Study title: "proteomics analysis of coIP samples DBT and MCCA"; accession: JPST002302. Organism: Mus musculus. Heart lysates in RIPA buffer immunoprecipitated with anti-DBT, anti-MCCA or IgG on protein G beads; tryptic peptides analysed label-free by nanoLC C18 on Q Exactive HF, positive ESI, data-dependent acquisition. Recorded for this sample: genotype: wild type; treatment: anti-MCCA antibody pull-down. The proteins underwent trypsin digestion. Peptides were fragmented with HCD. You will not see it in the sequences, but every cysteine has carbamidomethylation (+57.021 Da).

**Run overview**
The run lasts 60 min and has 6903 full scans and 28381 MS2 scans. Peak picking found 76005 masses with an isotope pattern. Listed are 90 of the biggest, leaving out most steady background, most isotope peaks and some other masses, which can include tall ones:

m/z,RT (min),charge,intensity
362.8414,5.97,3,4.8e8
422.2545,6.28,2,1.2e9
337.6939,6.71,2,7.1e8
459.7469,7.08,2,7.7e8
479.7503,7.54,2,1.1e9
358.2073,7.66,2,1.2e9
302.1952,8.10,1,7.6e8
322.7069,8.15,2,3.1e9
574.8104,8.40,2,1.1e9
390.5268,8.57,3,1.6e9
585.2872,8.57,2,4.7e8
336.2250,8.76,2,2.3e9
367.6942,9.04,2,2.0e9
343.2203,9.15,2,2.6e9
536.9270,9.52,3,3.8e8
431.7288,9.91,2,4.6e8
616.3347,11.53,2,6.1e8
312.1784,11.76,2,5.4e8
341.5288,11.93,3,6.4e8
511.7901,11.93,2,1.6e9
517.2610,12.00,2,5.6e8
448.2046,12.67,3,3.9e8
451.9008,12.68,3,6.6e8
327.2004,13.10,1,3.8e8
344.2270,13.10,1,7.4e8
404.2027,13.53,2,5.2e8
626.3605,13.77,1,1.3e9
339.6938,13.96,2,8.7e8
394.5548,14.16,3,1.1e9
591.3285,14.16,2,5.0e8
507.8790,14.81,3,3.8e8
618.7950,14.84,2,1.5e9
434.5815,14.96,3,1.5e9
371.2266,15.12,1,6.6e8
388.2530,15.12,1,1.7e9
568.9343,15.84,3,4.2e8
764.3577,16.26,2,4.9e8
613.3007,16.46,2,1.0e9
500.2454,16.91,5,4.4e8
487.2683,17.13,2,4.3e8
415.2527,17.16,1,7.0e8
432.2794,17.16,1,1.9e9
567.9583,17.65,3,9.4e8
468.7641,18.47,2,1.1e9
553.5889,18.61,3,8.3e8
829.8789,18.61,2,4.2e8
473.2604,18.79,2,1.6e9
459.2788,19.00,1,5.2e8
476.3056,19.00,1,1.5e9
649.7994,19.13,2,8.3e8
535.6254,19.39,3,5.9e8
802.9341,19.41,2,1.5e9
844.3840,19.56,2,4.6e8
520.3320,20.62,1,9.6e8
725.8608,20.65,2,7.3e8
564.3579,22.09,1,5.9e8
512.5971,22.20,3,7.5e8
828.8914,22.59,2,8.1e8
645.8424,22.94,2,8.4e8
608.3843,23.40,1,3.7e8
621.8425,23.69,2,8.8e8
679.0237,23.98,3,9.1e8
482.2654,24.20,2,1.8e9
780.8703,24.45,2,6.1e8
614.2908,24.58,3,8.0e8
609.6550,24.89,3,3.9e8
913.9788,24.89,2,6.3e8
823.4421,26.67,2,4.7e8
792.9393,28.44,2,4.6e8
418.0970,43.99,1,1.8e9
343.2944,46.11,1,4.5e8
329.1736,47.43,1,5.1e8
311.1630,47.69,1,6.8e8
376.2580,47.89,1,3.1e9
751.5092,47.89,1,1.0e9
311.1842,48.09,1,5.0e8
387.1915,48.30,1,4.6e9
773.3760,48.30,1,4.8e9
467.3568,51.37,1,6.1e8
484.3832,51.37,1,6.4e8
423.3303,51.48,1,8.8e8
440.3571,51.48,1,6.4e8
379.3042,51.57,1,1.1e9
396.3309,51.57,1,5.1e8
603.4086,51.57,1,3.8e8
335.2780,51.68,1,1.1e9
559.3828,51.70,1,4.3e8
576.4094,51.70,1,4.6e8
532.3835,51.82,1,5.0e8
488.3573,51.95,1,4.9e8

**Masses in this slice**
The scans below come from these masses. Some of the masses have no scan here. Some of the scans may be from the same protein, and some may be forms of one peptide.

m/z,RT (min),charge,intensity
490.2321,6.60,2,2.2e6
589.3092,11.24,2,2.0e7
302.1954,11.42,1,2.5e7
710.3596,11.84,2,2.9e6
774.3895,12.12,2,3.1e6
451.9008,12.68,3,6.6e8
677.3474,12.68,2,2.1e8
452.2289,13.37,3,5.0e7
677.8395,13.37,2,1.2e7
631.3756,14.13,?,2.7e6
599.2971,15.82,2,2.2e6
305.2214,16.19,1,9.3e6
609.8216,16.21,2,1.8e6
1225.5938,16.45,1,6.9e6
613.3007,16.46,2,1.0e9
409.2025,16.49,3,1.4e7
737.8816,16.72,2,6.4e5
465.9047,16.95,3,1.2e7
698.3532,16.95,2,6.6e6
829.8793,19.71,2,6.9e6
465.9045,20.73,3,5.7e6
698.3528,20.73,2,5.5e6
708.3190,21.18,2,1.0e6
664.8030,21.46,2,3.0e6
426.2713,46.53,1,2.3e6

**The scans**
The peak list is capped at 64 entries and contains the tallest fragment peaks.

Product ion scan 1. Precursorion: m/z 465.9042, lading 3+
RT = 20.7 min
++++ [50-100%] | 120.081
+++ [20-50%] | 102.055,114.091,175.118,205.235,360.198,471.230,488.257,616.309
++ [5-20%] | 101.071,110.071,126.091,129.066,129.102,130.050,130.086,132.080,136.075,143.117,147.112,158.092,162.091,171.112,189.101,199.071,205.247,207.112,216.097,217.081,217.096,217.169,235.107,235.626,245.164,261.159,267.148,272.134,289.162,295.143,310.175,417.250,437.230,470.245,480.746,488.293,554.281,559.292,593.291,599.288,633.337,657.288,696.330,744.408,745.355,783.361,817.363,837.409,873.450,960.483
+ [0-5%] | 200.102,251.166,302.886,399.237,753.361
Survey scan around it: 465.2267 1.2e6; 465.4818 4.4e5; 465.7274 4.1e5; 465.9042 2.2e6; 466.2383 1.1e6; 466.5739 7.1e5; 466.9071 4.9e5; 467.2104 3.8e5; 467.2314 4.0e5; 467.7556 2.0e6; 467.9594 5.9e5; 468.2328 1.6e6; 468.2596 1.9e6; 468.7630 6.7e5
Assigned peaks:
  101.071 imm Q
  102.055 imm E
  120.081 imm F
  129.066 internal GA
  143.117 a1
  158.092 y1-NH3
  171.112 b1
  175.118 y1
  199.071 internal SE-H2O
  200.102 internal AQ
  207.112 internal FS-CO
  217.081 internal SE
  217.096 internal FS-H2O
  235.107 internal FS
  267.148 internal FF-CO
  272.134 y2-NH3
  289.162 y2
  295.143 internal FF
  360.198 y3
  399.237 b3-H2O
  417.250 b3
  470.245 y4-H2O
  471.230 y4-NH3
  488.257 y4
  559.292 y5
  599.288 y6-NH3
  616.309 y6
  633.337 b5-H2O
  745.355 y7
  837.409 b7
Match: (+42.01)-KVFFSEGAQANR - 0.85; K(+42.01)VFFSEGAQANR - 0.15
Same sequence; the site is what is uncertain.
Protein: Methylcrotonoyl-CoA carboxylase subunit alpha, mitochondrial (Mccc1, Q99MR8)

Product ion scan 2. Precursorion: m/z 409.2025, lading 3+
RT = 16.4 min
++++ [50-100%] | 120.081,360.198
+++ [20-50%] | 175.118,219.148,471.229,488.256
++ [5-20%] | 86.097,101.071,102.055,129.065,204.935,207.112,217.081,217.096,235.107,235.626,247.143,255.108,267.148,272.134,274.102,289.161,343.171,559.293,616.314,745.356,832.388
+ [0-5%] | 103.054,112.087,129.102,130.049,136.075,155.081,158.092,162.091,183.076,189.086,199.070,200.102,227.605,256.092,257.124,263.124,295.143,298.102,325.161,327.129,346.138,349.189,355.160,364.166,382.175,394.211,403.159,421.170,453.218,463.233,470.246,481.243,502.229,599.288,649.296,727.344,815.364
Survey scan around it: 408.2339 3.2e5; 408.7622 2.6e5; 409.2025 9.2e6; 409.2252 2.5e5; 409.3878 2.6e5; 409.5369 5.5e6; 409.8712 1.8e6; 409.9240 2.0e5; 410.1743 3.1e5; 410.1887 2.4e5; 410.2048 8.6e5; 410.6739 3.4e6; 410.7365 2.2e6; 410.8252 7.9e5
Against scan 1, this peptide measures about 170.11 Da lighter. The peaks in common include that scan's y1, y2, y3, y4, y5, y6 and y7. Shifted by that mass: scan 1's b3 to 247.143 (b2 here).
Assigned peaks:
  101.071 imm Q
  102.055 imm E
  112.087 imm R-NH3
  120.081 imm F
  129.065 internal GA
  158.092 y1-NH3
  175.118 y1
  189.086 internal SE-CO
  199.070 internal SE-H2O
  200.102 internal AQ
  207.112 internal FS-CO
  217.081 internal SE
  217.096 internal FS-H2O
  219.148 a2
  235.107 internal FS
  247.143 b2
  256.092 internal SEG-H2O
  257.124 internal GAQ
  267.148 internal FF-CO
  272.134 y2-NH3
  274.102 internal SEG
  289.161 y2
  295.143 internal FF
  343.171 y3-NH3
  360.198 y3
  364.166 internal FFS-H2O
  382.175 internal FFS
  394.211 b3
  421.170 internal FSEG
  463.233 b4-H2O
  470.246 y4-H2O
  471.229 y4-NH3
  481.243 b4
  488.256 y4
  559.293 y5
  599.288 y6-NH3
  616.314 y6
  649.296 b6-H2O
  727.344 y7-H2O
  745.356 y7
  815.364 y8-NH3
  832.388 y8
Match: VFFSEGAQANR - 0.99
Protein: Methylcrotonoyl-CoA carboxylase subunit alpha, mitochondrial (Mccc1, Q99MR8)

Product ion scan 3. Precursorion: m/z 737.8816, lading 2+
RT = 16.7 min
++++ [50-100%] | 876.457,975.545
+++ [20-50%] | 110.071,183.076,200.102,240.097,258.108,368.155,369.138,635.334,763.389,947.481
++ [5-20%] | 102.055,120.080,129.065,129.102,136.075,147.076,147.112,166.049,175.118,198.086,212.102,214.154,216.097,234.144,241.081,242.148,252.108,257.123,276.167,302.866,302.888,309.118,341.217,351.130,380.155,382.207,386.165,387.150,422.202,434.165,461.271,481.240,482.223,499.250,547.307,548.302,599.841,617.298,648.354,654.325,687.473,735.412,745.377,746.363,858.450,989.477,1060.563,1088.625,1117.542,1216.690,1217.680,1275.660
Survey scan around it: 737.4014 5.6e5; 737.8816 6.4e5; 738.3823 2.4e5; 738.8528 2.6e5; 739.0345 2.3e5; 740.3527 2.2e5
Assigned peaks:
  102.055 imm E
  129.102 y1-H2O
  147.112 y1
  183.076 b2-NH3
  198.086 internal GGT-H2O
  200.102 b2
  216.097 internal GGT
  240.097 b3-NH3
  257.123 b3
  547.307 y5
  648.354 y6
  947.481 y9
  1060.563 y10
  1275.660 y13
Match: AQGGTIAPMTGTIEK - 0.99
Protein: Methylcrotonoyl-CoA carboxylase subunit alpha, mitochondrial (Mccc1, Q99MR8)

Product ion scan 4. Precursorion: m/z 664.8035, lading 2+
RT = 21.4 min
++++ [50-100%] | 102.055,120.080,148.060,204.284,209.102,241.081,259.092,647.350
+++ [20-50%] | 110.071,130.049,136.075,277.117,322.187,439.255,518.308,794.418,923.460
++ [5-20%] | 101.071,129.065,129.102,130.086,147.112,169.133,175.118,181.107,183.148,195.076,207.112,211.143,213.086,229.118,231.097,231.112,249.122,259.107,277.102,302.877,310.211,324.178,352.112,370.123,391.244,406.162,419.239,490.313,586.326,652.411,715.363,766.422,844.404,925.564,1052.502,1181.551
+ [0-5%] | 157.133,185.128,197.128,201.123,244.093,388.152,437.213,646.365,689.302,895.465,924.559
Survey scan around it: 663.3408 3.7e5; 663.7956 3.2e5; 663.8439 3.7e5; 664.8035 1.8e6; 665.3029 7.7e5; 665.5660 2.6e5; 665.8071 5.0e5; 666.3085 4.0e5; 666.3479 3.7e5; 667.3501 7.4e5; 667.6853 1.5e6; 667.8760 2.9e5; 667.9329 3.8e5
Assigned peaks:
  102.055 imm E
  110.071 imm H
  120.080 imm F
  130.049 y1-H2O
  148.060 y1
  181.107 a2
  183.148 internal PL-CO
  201.123 internal VE-CO
  209.102 b2
  211.143 internal PL
  229.118 internal VE
  249.122 internal EF-CO
  259.092 y2-H2O
  259.107 internal EF-H2O
  277.102 y2
  277.117 internal EF
  310.211 internal PLV
  324.178 b6++
  388.152 internal EFE-H2O
  391.244 a4
  406.162 internal EFE
  419.239 b4
  439.255 internal PLVE
  490.313 a5
  518.308 b5
  586.326 internal PLVEF
  647.350 b6
  715.363 internal PLVEFE
  766.422 a7
  794.418 b7
  895.465 a8
  923.460 b8
  1052.502 b9
  1181.551 b10
Match: HAPLVEFEEEE - 0.99
Protein: Methylcrotonoyl-CoA carboxylase subunit alpha, mitochondrial (Mccc1, Q99MR8)

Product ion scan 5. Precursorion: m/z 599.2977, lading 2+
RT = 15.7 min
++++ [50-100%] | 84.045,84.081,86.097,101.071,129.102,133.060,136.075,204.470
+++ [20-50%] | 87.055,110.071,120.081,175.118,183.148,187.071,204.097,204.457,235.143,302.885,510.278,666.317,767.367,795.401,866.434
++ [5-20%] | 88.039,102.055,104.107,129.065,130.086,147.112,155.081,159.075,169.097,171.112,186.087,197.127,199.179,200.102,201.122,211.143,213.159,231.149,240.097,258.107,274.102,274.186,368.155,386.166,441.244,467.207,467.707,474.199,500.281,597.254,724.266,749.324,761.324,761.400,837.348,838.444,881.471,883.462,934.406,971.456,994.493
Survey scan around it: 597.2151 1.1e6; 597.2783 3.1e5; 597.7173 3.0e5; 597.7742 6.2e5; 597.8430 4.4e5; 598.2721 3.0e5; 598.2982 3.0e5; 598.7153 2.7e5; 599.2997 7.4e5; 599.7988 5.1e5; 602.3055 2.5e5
Assigned peaks:
  84.045 imm E-H2O
  84.081 imm K-NH3
  87.055 imm N
  101.071 imm Q
  102.055 imm E
  120.081 imm F
  133.060 y1
  186.087 y2-H2O
  187.071 y2-NH3
  204.097 y2
  211.143 b2-NH3
  386.166 y4-NH3
  795.401 b7
  838.444 a8
  866.434 b8
  994.493 b9
Match: KVFFSEGAQAN - 0.80
Protein: Methylcrotonoyl-CoA carboxylase subunit alpha, mitochondrial (Mccc1, Q99MR8), if the peptide is right

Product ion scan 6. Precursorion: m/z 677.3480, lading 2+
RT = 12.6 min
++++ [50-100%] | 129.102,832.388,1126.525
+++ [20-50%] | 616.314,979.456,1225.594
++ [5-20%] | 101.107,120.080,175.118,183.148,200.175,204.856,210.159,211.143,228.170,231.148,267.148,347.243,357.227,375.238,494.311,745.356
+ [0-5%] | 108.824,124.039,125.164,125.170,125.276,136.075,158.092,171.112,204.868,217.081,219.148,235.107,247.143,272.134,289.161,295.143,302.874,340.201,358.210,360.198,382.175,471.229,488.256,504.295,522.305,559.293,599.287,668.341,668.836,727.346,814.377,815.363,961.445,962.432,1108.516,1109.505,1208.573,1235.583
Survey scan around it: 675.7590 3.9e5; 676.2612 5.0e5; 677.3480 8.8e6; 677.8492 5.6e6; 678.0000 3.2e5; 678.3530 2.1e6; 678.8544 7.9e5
Compared with scan 1, this peptide measures about 42.01 Da lighter. The peaks in common include scan 1's y1, y2, y3, y4, y5, y6 and y7. Moved by the same mass: that scan's b3 to 375.238.
Assigned peaks:
  101.107 a1
  120.080 imm F
  158.092 y1-NH3
  175.118 y1
  200.175 a2
  210.159 b2-H2O
  211.143 b2-NH3
  217.081 internal SE
  219.148 internal VF-CO
  228.170 b2
  235.107 internal FS
  247.143 internal VF
  267.148 internal FF-CO
  272.134 y2-NH3
  289.161 y2
  295.143 internal FF
  347.243 a3
  357.227 b3-H2O
  358.210 b3-NH3
  360.198 y3
  375.238 b3
  382.175 internal FFS
  471.229 y4-NH3
  488.256 y4
  494.311 a4
  504.295 b4-H2O
  522.305 b4
  559.293 y5
  599.287 y6-NH3
  616.314 y6
  668.341 precursor-H2O++
  668.836 precursor-NH3++
  727.346 y7-H2O
  745.356 y7
  814.377 y8-H2O
  815.363 y8-NH3
  832.388 y8
  961.445 y9-H2O
  962.432 y9-NH3
  979.456 y9
  1108.516 y10-H2O
  1109.505 y10-NH3
  1126.525 y10
  1208.573 y11-NH3
  1225.594 y11
Match: KVFFSEGAQANR - 0.99
Protein: Methylcrotonoyl-CoA carboxylase subunit alpha, mitochondrial (Mccc1, Q99MR8)

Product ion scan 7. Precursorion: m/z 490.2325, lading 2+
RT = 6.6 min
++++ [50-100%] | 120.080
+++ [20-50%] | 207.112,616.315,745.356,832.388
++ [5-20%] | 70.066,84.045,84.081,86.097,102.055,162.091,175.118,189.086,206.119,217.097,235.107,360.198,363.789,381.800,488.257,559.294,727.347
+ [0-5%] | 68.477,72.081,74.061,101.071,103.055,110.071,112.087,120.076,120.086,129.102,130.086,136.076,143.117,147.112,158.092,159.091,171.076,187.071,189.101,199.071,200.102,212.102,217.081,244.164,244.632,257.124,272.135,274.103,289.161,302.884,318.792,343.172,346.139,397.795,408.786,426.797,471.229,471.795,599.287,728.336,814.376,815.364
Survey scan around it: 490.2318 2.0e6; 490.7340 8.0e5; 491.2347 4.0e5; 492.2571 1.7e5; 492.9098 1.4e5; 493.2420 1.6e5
Compared with scan 2, the neutral mass is about 246.14 Da lighter. The peaks in common include scan 2's y1, y2, y3, y4, y5, y6, y7 and y8. Shifted by that mass: that scan's b4 to 235.107 (b2 here).
Assigned peaks:
  84.045 imm E-H2O
  101.071 imm Q
  102.055 imm E
  112.087 imm R-NH3
  120.080 imm F
  158.092 y1-NH3
  175.118 y1
  187.071 internal EG
  189.086 internal SE-CO
  199.071 internal SE-H2O
  200.102 internal AQ
  207.112 a2
  217.081 internal SE
  217.097 b2-H2O
  235.107 b2
  244.632 y4++
  257.124 internal GAQ
  272.135 y2-NH3
  274.103 internal SEG
  289.161 y2
  343.172 y3-NH3
  346.139 b3-H2O
  360.198 y3
  471.229 y4-NH3
  488.257 y4
  559.294 y5
  599.287 y6-NH3
  616.315 y6
  727.347 y7-H2O
  728.336 y7-NH3
  745.356 y7
  814.376 y8-H2O
  815.364 y8-NH3
  832.388 y8
Match: FSEGAQANR - 0.99
Protein: Methylcrotonoyl-CoA carboxylase subunit alpha, mitochondrial (Mccc1, Q99MR8)

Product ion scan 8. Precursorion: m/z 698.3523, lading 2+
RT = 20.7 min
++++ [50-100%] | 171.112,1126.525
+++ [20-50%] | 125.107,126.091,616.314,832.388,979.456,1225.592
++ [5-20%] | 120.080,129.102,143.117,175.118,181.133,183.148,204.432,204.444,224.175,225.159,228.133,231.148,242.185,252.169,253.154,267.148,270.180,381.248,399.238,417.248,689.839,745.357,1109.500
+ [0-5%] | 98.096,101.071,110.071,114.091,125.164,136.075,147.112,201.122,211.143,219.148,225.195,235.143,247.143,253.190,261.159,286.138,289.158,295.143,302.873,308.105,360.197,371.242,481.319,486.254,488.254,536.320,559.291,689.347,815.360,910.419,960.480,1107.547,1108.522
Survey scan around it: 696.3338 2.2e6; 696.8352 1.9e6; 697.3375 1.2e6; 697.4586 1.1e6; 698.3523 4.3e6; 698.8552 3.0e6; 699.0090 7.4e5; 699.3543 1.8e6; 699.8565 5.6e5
Same neutral mass as scan 1, in a different charge state and at about the same time. The peaks in common include that scan's b3, y1, y2, y3, y4, y5, y6 and y7.
Assigned peaks:
  101.071 imm Q
  120.080 imm F
  143.117 a1
  171.112 b1
  175.118 y1
  219.148 internal VF-CO
  242.185 a2
  247.143 internal VF
  252.169 b2-H2O
  253.154 b2-NH3
  267.148 internal FF-CO
  270.180 b2
  289.158 y2
  295.143 internal FF
  360.197 y3
  399.238 b3-H2O
  417.248 b3
  488.254 y4
  559.291 y5
  616.314 y6
  689.347 precursor-H2O++
  689.839 precursor-NH3++
  745.357 y7
  815.360 y8-NH3
  832.388 y8
  979.456 y9
  1107.547 b10
  1108.522 y10-H2O
  1109.500 y10-NH3
  1126.525 y10
  1225.592 y11
Match: (+42.01)-KVFFSEGAQANR - 0.90; K(+42.01)VFFSEGAQANR - 0.05
Same sequence; the site is what is uncertain.
Protein: Methylcrotonoyl-CoA carboxylase subunit alpha, mitochondrial (Mccc1, Q99MR8)

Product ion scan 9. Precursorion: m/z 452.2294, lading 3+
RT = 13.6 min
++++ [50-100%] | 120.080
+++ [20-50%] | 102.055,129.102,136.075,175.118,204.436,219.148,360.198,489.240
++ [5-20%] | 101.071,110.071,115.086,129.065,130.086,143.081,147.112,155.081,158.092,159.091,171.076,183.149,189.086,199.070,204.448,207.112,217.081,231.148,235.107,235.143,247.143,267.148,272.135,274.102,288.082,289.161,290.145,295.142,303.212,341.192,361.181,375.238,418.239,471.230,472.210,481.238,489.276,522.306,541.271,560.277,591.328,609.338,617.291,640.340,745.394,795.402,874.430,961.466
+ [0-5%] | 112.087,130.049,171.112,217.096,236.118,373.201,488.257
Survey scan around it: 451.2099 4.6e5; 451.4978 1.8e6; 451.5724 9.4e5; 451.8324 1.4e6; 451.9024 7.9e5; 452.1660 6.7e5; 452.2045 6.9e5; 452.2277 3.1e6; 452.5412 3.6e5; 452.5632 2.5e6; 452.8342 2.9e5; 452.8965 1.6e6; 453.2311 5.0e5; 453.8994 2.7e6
Against scan 6, this peptide measures about 0.98 Da heavier. Recurring here: that scan's b3, b4 and y1. Shifted by that mass: that scan's y2 to 290.145, y3 to 361.181, y4 to 489.240, y5 to 560.277.
Assigned peaks:
  101.071 imm Q
  102.055 imm E
  112.087 imm R-NH3
  120.080 imm F
  158.092 y1-NH3
  175.118 y1
  272.135 y2-H2O
  274.102 internal SEG
  290.145 y2
  361.181 y3
  375.238 b3
  471.230 y4-H2O
  472.210 y4-NH3
  489.240 y4
  522.306 b4
  560.277 y5
  591.328 b5-H2O
  609.338 b5
  795.402 b7
Match: KVFFSEGAQAN(+0.98)R - 0.65; KVFFSEGAQ(+0.98)ANR - 0.30
Same sequence; the site is what is uncertain.
Protein: Methylcrotonoyl-CoA carboxylase subunit alpha, mitochondrial (Mccc1, Q99MR8)

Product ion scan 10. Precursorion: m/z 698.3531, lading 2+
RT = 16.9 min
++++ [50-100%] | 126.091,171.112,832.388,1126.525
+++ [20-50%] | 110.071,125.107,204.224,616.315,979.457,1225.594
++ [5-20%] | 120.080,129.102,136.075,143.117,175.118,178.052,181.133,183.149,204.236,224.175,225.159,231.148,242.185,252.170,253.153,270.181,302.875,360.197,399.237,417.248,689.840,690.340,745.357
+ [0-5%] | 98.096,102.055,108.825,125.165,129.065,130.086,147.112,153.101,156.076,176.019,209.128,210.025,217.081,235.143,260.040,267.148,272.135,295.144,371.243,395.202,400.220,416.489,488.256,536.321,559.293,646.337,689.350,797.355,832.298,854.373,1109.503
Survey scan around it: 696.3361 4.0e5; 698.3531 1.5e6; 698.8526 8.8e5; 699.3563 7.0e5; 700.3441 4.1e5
The same neutral mass as scan 1, in a different charge state, but 4 min earlier. The peaks in common include scan 1's b1, b3, y1, y3, y4, y5, y6 and y7.
Assigned peaks:
  102.055 imm E
  120.080 imm F
  129.065 internal GA
  143.117 a1
  171.112 b1
  175.118 y1
  217.081 internal SE
  242.185 a2
  252.170 b2-H2O
  253.153 b2-NH3
  267.148 internal FF-CO
  270.181 b2
  272.135 y2-NH3
  295.144 internal FF
  360.197 y3
  399.237 b3-H2O
  400.220 b3-NH3
  417.248 b3
  488.256 y4
  559.293 y5
  616.315 y6
  689.350 precursor-H2O++
  689.840 precursor-NH3++
  690.340 precursor-NH3++ isotope
  745.357 y7
  832.388 y8
  979.457 y9
  1109.503 y10-NH3
  1126.525 y10
  1225.594 y11
Match: (+42.01)-KVFFSEGAQANR - 0.95
Protein: Methylcrotonoyl-CoA carboxylase subunit alpha, mitochondrial (Mccc1, Q99MR8)

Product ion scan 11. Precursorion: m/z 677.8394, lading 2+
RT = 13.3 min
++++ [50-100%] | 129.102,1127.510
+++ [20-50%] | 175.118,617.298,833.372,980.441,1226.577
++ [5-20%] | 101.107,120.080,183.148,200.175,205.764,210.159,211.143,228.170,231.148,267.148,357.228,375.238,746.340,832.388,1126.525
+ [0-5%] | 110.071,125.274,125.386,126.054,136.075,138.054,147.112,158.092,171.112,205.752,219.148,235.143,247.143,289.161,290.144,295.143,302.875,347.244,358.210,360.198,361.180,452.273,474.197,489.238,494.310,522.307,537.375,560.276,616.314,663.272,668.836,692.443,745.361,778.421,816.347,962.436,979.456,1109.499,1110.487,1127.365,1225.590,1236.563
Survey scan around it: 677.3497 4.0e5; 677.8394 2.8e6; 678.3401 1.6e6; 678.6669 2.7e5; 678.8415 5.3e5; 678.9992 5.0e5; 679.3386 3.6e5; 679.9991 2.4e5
Assigned peaks:
  101.107 a1
  120.080 imm F
  158.092 y1-NH3
  175.118 y1
  200.175 a2
  210.159 b2-H2O
  211.143 b2-NH3
  219.148 internal VF-CO
  228.170 b2
  247.143 internal VF
  267.148 internal FF-CO
  290.144 y2
  295.143 internal FF
  347.244 a3
  357.228 b3-H2O
  358.210 b3-NH3
  361.180 y3
  375.238 b3
  489.238 y4
  494.310 a4
  522.307 b4
  560.276 y5
  617.298 y6
  668.836 precursor-H2O++
  746.340 y7
  816.347 y8-NH3
  833.372 y8
  962.436 y9-H2O
  980.441 y9
  1109.499 y10-H2O
  1110.487 y10-NH3
  1127.510 y10
  1226.577 y11
Match: KVFFSEGAQAN(+0.98)R - 0.50; KVFFSEGAQ(+0.98)ANR - 0.50
Same sequence; the site is what is uncertain.
Protein: Methylcrotonoyl-CoA carboxylase subunit alpha, mitochondrial (Mccc1, Q99MR8)

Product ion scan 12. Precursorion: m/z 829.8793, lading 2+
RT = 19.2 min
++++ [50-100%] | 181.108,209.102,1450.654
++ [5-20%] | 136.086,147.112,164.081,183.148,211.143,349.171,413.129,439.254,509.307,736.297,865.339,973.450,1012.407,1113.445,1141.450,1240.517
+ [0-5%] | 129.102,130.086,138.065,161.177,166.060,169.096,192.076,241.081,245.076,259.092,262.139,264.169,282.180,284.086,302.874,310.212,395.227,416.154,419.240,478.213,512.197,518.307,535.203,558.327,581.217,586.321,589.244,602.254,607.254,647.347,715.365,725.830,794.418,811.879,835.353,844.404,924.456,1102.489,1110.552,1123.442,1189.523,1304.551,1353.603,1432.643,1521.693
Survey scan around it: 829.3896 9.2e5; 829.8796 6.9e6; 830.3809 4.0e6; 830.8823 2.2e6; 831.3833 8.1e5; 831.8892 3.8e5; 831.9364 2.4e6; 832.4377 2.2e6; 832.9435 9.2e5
Against scan 4, the neutral mass is about 330.15 Da heavier. Shared peaks include that scan's b2, b4, b5, b6 and b7. Moved by the same mass: that scan's y1 to 478.213 (y4 here), y2 to 607.254 (y5 here).
Assigned peaks:
  129.102 y1-H2O
  130.086 y1-NH3
  147.112 y1
  169.096 internal AP
  181.108 a2
  183.148 internal PL-CO
  209.102 b2
  211.143 internal PL
  241.081 internal EE-H2O
  259.092 internal EE
  262.139 y2
  282.180 internal APL
  310.212 internal PLV
  349.171 y3
  419.240 b4
  439.254 internal PLVE
  478.213 y4
  518.307 b5
  535.203 internal EFEE
  586.321 internal PLVEF
  589.244 y5-H2O
  607.254 y5
  647.347 b6
  715.365 internal PLVEFE
  725.830 y12++
  736.297 y6
  794.418 b7
  865.339 y7
  1012.407 y8
  1123.442 y9-H2O
  1141.450 y9
  1240.517 y10
  1353.603 y11
  1432.643 y12-H2O
  1450.654 y12
  1521.693 y13
Match: HAPLVEFEEEESDK - 0.99
Protein: Methylcrotonoyl-CoA carboxylase subunit alpha, mitochondrial (Mccc1, Q99MR8)

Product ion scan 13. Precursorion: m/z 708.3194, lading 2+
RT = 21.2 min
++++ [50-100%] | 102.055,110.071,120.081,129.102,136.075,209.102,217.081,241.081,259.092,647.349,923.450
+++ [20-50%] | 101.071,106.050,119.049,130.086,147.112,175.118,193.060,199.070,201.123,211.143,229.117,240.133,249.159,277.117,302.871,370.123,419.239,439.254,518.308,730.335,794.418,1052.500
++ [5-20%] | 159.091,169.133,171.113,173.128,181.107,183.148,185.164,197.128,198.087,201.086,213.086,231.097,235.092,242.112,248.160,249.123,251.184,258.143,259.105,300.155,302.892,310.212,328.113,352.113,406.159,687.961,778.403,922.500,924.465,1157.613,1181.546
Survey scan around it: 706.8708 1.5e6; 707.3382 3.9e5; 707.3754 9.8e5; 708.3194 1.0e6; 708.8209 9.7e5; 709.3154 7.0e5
Against scan 4, this peptide measures about 87.03 Da heavier. Recurring here: that scan's b2, b4, b5, b6, b7, b8, b9 and b10. Shifted by that mass: scan 4's y1 to 235.092 (y2 here).
Assigned peaks:
  102.055 imm E
  106.050 y1
  110.071 imm H
  120.081 imm F
  181.107 a2
  209.102 b2
  217.081 y2-H2O
  235.092 y2
  310.212 internal PLV
  406.159 internal EFE
  419.239 b4
  439.254 internal PLVE
  518.308 b5
  647.349 b6
  794.418 b7
  923.450 b8
  1052.500 b9
  1181.546 b10
Match: HAPLVEFEEEES - 0.99
Protein: Methylcrotonoyl-CoA carboxylase subunit alpha, mitochondrial (Mccc1, Q99MR8)

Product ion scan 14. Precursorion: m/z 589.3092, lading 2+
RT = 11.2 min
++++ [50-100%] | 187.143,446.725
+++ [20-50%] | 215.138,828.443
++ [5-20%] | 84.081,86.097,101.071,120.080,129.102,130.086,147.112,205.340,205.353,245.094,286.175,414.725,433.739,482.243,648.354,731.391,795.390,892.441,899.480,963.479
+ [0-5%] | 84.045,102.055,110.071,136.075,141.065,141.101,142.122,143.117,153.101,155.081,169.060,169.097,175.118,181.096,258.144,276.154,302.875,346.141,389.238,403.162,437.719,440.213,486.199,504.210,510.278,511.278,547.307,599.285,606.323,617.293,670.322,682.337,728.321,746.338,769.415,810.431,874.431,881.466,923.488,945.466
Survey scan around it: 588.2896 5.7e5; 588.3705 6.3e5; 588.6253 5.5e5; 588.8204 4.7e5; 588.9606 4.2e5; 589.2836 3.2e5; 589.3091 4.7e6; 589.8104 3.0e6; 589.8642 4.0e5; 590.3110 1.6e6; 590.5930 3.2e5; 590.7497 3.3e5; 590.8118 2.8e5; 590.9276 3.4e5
Against scan 3, the neutral mass is about 297.14 Da lighter. Recurring here: scan 3's y1, y5 and y6.
Assigned peaks:
  84.045 imm E-H2O
  84.081 imm K-NH3
  86.097 imm L/I
  102.055 imm E
  129.102 y1-H2O
  130.086 y1-NH3
  141.101 internal AP-CO
  147.112 y1
  169.097 internal AP
  187.143 a2
  215.138 b2
  245.094 internal PM(+15.99)
  258.144 y2-H2O
  276.154 y2
  286.175 b3
  346.141 internal PM(+15.99)T
  389.238 y3
  403.162 internal PM(+15.99)TG
  414.725 y8-CH4SO++
  437.719 y8-H2O++
  446.725 y8++
  482.243 y9++
  504.210 internal PM(+15.99)TGT
  547.307 y5
  617.293 internal PM(+15.99)TGTI
  648.354 y6
  670.322 b7-H2O
  731.391 y7-CH4SO
  795.390 y7
  828.443 y8-CH4SO
  874.431 y8-H2O
  892.441 y8
  899.480 y9-CH4SO
  945.466 y9-H2O
  963.479 y9
Match: TIAPM(+15.99)TGTIEK - 0.99
Protein: Methylcrotonoyl-CoA carboxylase subunit alpha, mitochondrial (Mccc1, Q99MR8)

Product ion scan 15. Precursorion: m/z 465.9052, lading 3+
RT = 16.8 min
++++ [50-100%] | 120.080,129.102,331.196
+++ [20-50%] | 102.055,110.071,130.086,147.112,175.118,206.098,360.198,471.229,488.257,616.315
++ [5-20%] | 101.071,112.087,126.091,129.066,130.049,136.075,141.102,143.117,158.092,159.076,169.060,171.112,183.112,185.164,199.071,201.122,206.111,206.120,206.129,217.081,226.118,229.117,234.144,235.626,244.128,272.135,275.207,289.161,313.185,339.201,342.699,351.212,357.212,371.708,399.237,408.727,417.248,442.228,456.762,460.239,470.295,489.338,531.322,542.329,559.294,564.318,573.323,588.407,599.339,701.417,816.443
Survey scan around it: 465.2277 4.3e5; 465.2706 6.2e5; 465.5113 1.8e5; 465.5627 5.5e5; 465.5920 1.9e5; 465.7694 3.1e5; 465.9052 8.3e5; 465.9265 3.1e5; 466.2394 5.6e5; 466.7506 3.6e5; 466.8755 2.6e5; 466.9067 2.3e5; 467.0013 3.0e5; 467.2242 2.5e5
Same neutral mass as scan 10, in a different charge state and at about the same time. The peaks in common include that scan's b1, b3, y1, y3, y4, y5 and y6.
Assigned peaks:
  101.071 imm Q
  102.055 imm E
  112.087 imm R-NH3
  120.080 imm F
  143.117 a1
  158.092 y1-NH3
  171.112 b1
  175.118 y1
  272.135 y2-NH3
  289.161 y2
  360.198 y3
  399.237 b3-H2O
  417.248 b3
  471.229 y4-NH3
  488.257 y4
  559.294 y5
  564.318 b4
  616.315 y6
Match: (+42.01)-KVFFSEGAQANR - 0.75; K(+42.01)VFFSEGAQANR - 0.25
Same sequence; the site is what is uncertain.
Protein: Methylcrotonoyl-CoA carboxylase subunit alpha, mitochondrial (Mccc1, Q99MR8)

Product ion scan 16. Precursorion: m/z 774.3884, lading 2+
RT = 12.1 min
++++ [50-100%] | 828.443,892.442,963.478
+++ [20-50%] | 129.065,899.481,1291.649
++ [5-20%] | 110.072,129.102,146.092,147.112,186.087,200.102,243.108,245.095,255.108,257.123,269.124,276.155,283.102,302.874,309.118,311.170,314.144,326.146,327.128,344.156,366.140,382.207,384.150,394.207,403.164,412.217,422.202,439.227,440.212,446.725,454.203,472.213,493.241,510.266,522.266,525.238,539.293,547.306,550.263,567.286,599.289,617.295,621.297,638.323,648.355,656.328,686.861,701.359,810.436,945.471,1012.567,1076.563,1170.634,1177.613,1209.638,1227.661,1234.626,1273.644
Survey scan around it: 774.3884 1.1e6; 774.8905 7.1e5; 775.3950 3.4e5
Compared with scan 14, this peptide measures about 370.16 Da heavier. Recurring here: scan 14's y1, y2, y5, y6, y8, y8++ and y9. Shifted by that mass: scan 14's b3 to 656.328 (b8 here).
Assigned peaks:
  129.065 b2
  129.102 y1-H2O
  147.112 y1
  186.087 internal QG
  200.102 internal AQ
  243.108 internal QGG
  245.095 internal PM(+15.99)
  257.123 b3
  276.155 y2
  314.144 b4
  344.156 internal QGGT
  403.164 internal PM(+15.99)TG
  446.725 y8++
  454.203 b6-H2O
  472.213 b6
  547.306 y5
  567.286 b7-H2O
  617.295 internal PM(+15.99)TGTI
  638.323 b8-H2O
  648.355 y6
  656.328 b8
  701.359 y14-H2O++
  828.443 y8-CH4SO
  892.442 y8
  899.481 y9-CH4SO
  945.471 y9-H2O
  963.478 y9
  1012.567 y10-CH4SO
  1076.563 y10
  1170.634 y12-CH4SO
  1177.613 y11
  1227.661 y13-CH4SO
  1234.626 y12
  1273.644 y13-H2O
  1291.649 y13
Match: GAQGGTIAPM(+15.99)TGTIEK - 0.99
Protein: Methylcrotonoyl-CoA carboxylase subunit alpha, mitochondrial (Mccc1, Q99MR8)

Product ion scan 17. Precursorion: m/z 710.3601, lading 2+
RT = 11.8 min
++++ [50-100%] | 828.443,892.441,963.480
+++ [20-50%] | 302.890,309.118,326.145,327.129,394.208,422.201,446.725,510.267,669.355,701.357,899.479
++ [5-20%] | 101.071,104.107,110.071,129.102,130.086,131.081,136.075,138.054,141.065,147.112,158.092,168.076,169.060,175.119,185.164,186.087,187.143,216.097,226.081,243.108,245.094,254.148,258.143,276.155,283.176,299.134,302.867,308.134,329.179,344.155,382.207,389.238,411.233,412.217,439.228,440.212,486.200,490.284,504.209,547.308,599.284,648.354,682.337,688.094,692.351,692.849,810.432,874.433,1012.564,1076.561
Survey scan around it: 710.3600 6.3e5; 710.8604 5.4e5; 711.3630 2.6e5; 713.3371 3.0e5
Against scan 16, this peptide measures about 128.06 Da lighter. The peaks in common include scan 16's y1, y2, y5, y6, y8, y8++, y9 and y10. Moved by the same mass: scan 16's b4 to 186.087 (b2 here), b6 to 344.155 (b4 here).
Assigned peaks:
  101.071 a1
  129.102 y1-H2O
  130.086 y1-NH3
  147.112 y1
  158.092 a2
  168.076 b2-H2O
  169.060 b2-NH3
  186.087 b2
  216.097 internal GGT
  226.081 b3-NH3
  243.108 b3
  245.094 internal PM(+15.99)
  258.143 y2-H2O
  276.155 y2
  326.145 b4-H2O
  327.129 b4-NH3
  329.179 internal GGTI
  344.155 b4
  389.238 y3
  439.228 b5-H2O
  440.212 b5-NH3
  446.725 y8++
  490.284 y4
  504.209 internal PM(+15.99)TGT
  510.267 b6-H2O
  547.308 y5
  648.354 y6
  701.357 precursor-H2O++
  828.443 y8-CH4SO
  874.433 y8-H2O
  892.441 y8
  899.479 y9-CH4SO
  963.480 y9
  1012.564 y10-CH4SO
  1076.561 y10
Match: QGGTIAPM(+15.99)TGTIEK - 0.98
Protein: Methylcrotonoyl-CoA carboxylase subunit alpha, mitochondrial (Mccc1, Q99MR8)

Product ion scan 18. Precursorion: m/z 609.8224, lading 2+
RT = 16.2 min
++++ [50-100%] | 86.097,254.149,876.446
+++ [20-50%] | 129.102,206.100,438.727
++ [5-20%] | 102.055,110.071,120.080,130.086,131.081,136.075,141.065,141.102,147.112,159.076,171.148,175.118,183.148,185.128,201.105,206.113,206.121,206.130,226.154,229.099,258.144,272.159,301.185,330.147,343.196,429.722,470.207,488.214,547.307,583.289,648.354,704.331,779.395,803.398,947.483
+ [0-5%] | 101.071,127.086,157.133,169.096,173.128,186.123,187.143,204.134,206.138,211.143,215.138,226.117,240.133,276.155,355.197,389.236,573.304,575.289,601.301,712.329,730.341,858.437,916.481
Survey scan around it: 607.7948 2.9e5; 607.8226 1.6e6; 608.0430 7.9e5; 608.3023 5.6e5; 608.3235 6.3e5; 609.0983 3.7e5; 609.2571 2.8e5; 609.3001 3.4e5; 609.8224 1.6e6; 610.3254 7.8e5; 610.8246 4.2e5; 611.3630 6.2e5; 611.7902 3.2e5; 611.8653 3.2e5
Against scan 3, the neutral mass is about 256.12 Da lighter. The peaks in common include scan 3's y1, y5, y6 and y9.
Assigned peaks:
  86.097 imm L/I
  102.055 imm E
  129.102 y1-H2O
  130.086 y1-NH3
  131.081 a2
  141.065 b2-H2O
  141.102 internal AP-CO
  147.112 y1
  157.133 internal IA-CO
  159.076 b2
  169.096 internal AP
  185.128 internal IA
  187.143 internal TI-CO
  201.105 internal PM-CO
  215.138 internal TI
  229.099 internal PM
  254.149 b3-H2O
  258.144 y2-H2O
  272.159 b3
  276.155 y2
  330.147 internal PMT
  343.196 b4
  389.236 y3
  429.722 y8-H2O++
  438.727 y8++
  488.214 internal PMTGT
  547.307 y5
  601.301 internal PMTGTI
  648.354 y6
  779.395 y7
  858.437 y8-H2O
  876.446 y8
  947.483 y9
Match: GTIAPMTGTIEK - 0.99
Protein: Methylcrotonoyl-CoA carboxylase subunit alpha, mitochondrial (Mccc1, Q99MR8)

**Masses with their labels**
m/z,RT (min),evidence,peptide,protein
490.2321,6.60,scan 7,FSEGAQANR,Mccc1
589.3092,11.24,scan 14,TIAPM(+15.99)TGTIEK,Mccc1
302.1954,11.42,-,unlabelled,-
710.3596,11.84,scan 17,QGGTIAPM(+15.99)TGTIEK,Mccc1
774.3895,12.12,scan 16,GAQGGTIAPM(+15.99)TGTIEK,Mccc1
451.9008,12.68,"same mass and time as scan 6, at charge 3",KVFFSEGAQANR,Mccc1
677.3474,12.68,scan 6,KVFFSEGAQANR,Mccc1
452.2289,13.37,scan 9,KVFFSEGAQAN(+0.98)R (site uncertain),Mccc1
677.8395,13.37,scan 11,KVFFSEGAQAN(+0.98)R (site uncertain),Mccc1
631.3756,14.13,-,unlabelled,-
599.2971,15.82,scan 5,KVFFSEGAQAN (uncertain),"Mccc1, if the peptide is right"
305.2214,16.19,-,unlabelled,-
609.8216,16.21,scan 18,GTIAPMTGTIEK,Mccc1
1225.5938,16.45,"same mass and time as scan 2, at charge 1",VFFSEGAQANR,Mccc1
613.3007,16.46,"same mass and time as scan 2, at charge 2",VFFSEGAQANR,Mccc1
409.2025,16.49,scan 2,VFFSEGAQANR,Mccc1
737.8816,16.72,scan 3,AQGGTIAPMTGTIEK,Mccc1
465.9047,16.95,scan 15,(+42.01)-KVFFSEGAQANR (site uncertain),Mccc1
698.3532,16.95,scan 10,(+42.01)-KVFFSEGAQANR,Mccc1
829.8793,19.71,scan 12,HAPLVEFEEEESDK,Mccc1
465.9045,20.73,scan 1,(+42.01)-KVFFSEGAQANR (site uncertain),Mccc1
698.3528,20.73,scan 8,(+42.01)-KVFFSEGAQANR (site uncertain),Mccc1
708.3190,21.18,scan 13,HAPLVEFEEEES,Mccc1
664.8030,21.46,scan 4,HAPLVEFEEEE,Mccc1
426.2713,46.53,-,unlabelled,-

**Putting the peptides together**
- Scans 1, 2, 3, 4, 6, 7, 8, 9, 10, 11, 12, 13, 14, 15, 16, 17 and 18: 11 peptides of Methylcrotonoyl-CoA carboxylase subunit alpha, mitochondrial (Mccc1, Q99MR8). These scans cover residues 640-655 and 692-717 of its 717 residues. Scan 5 may belong here too.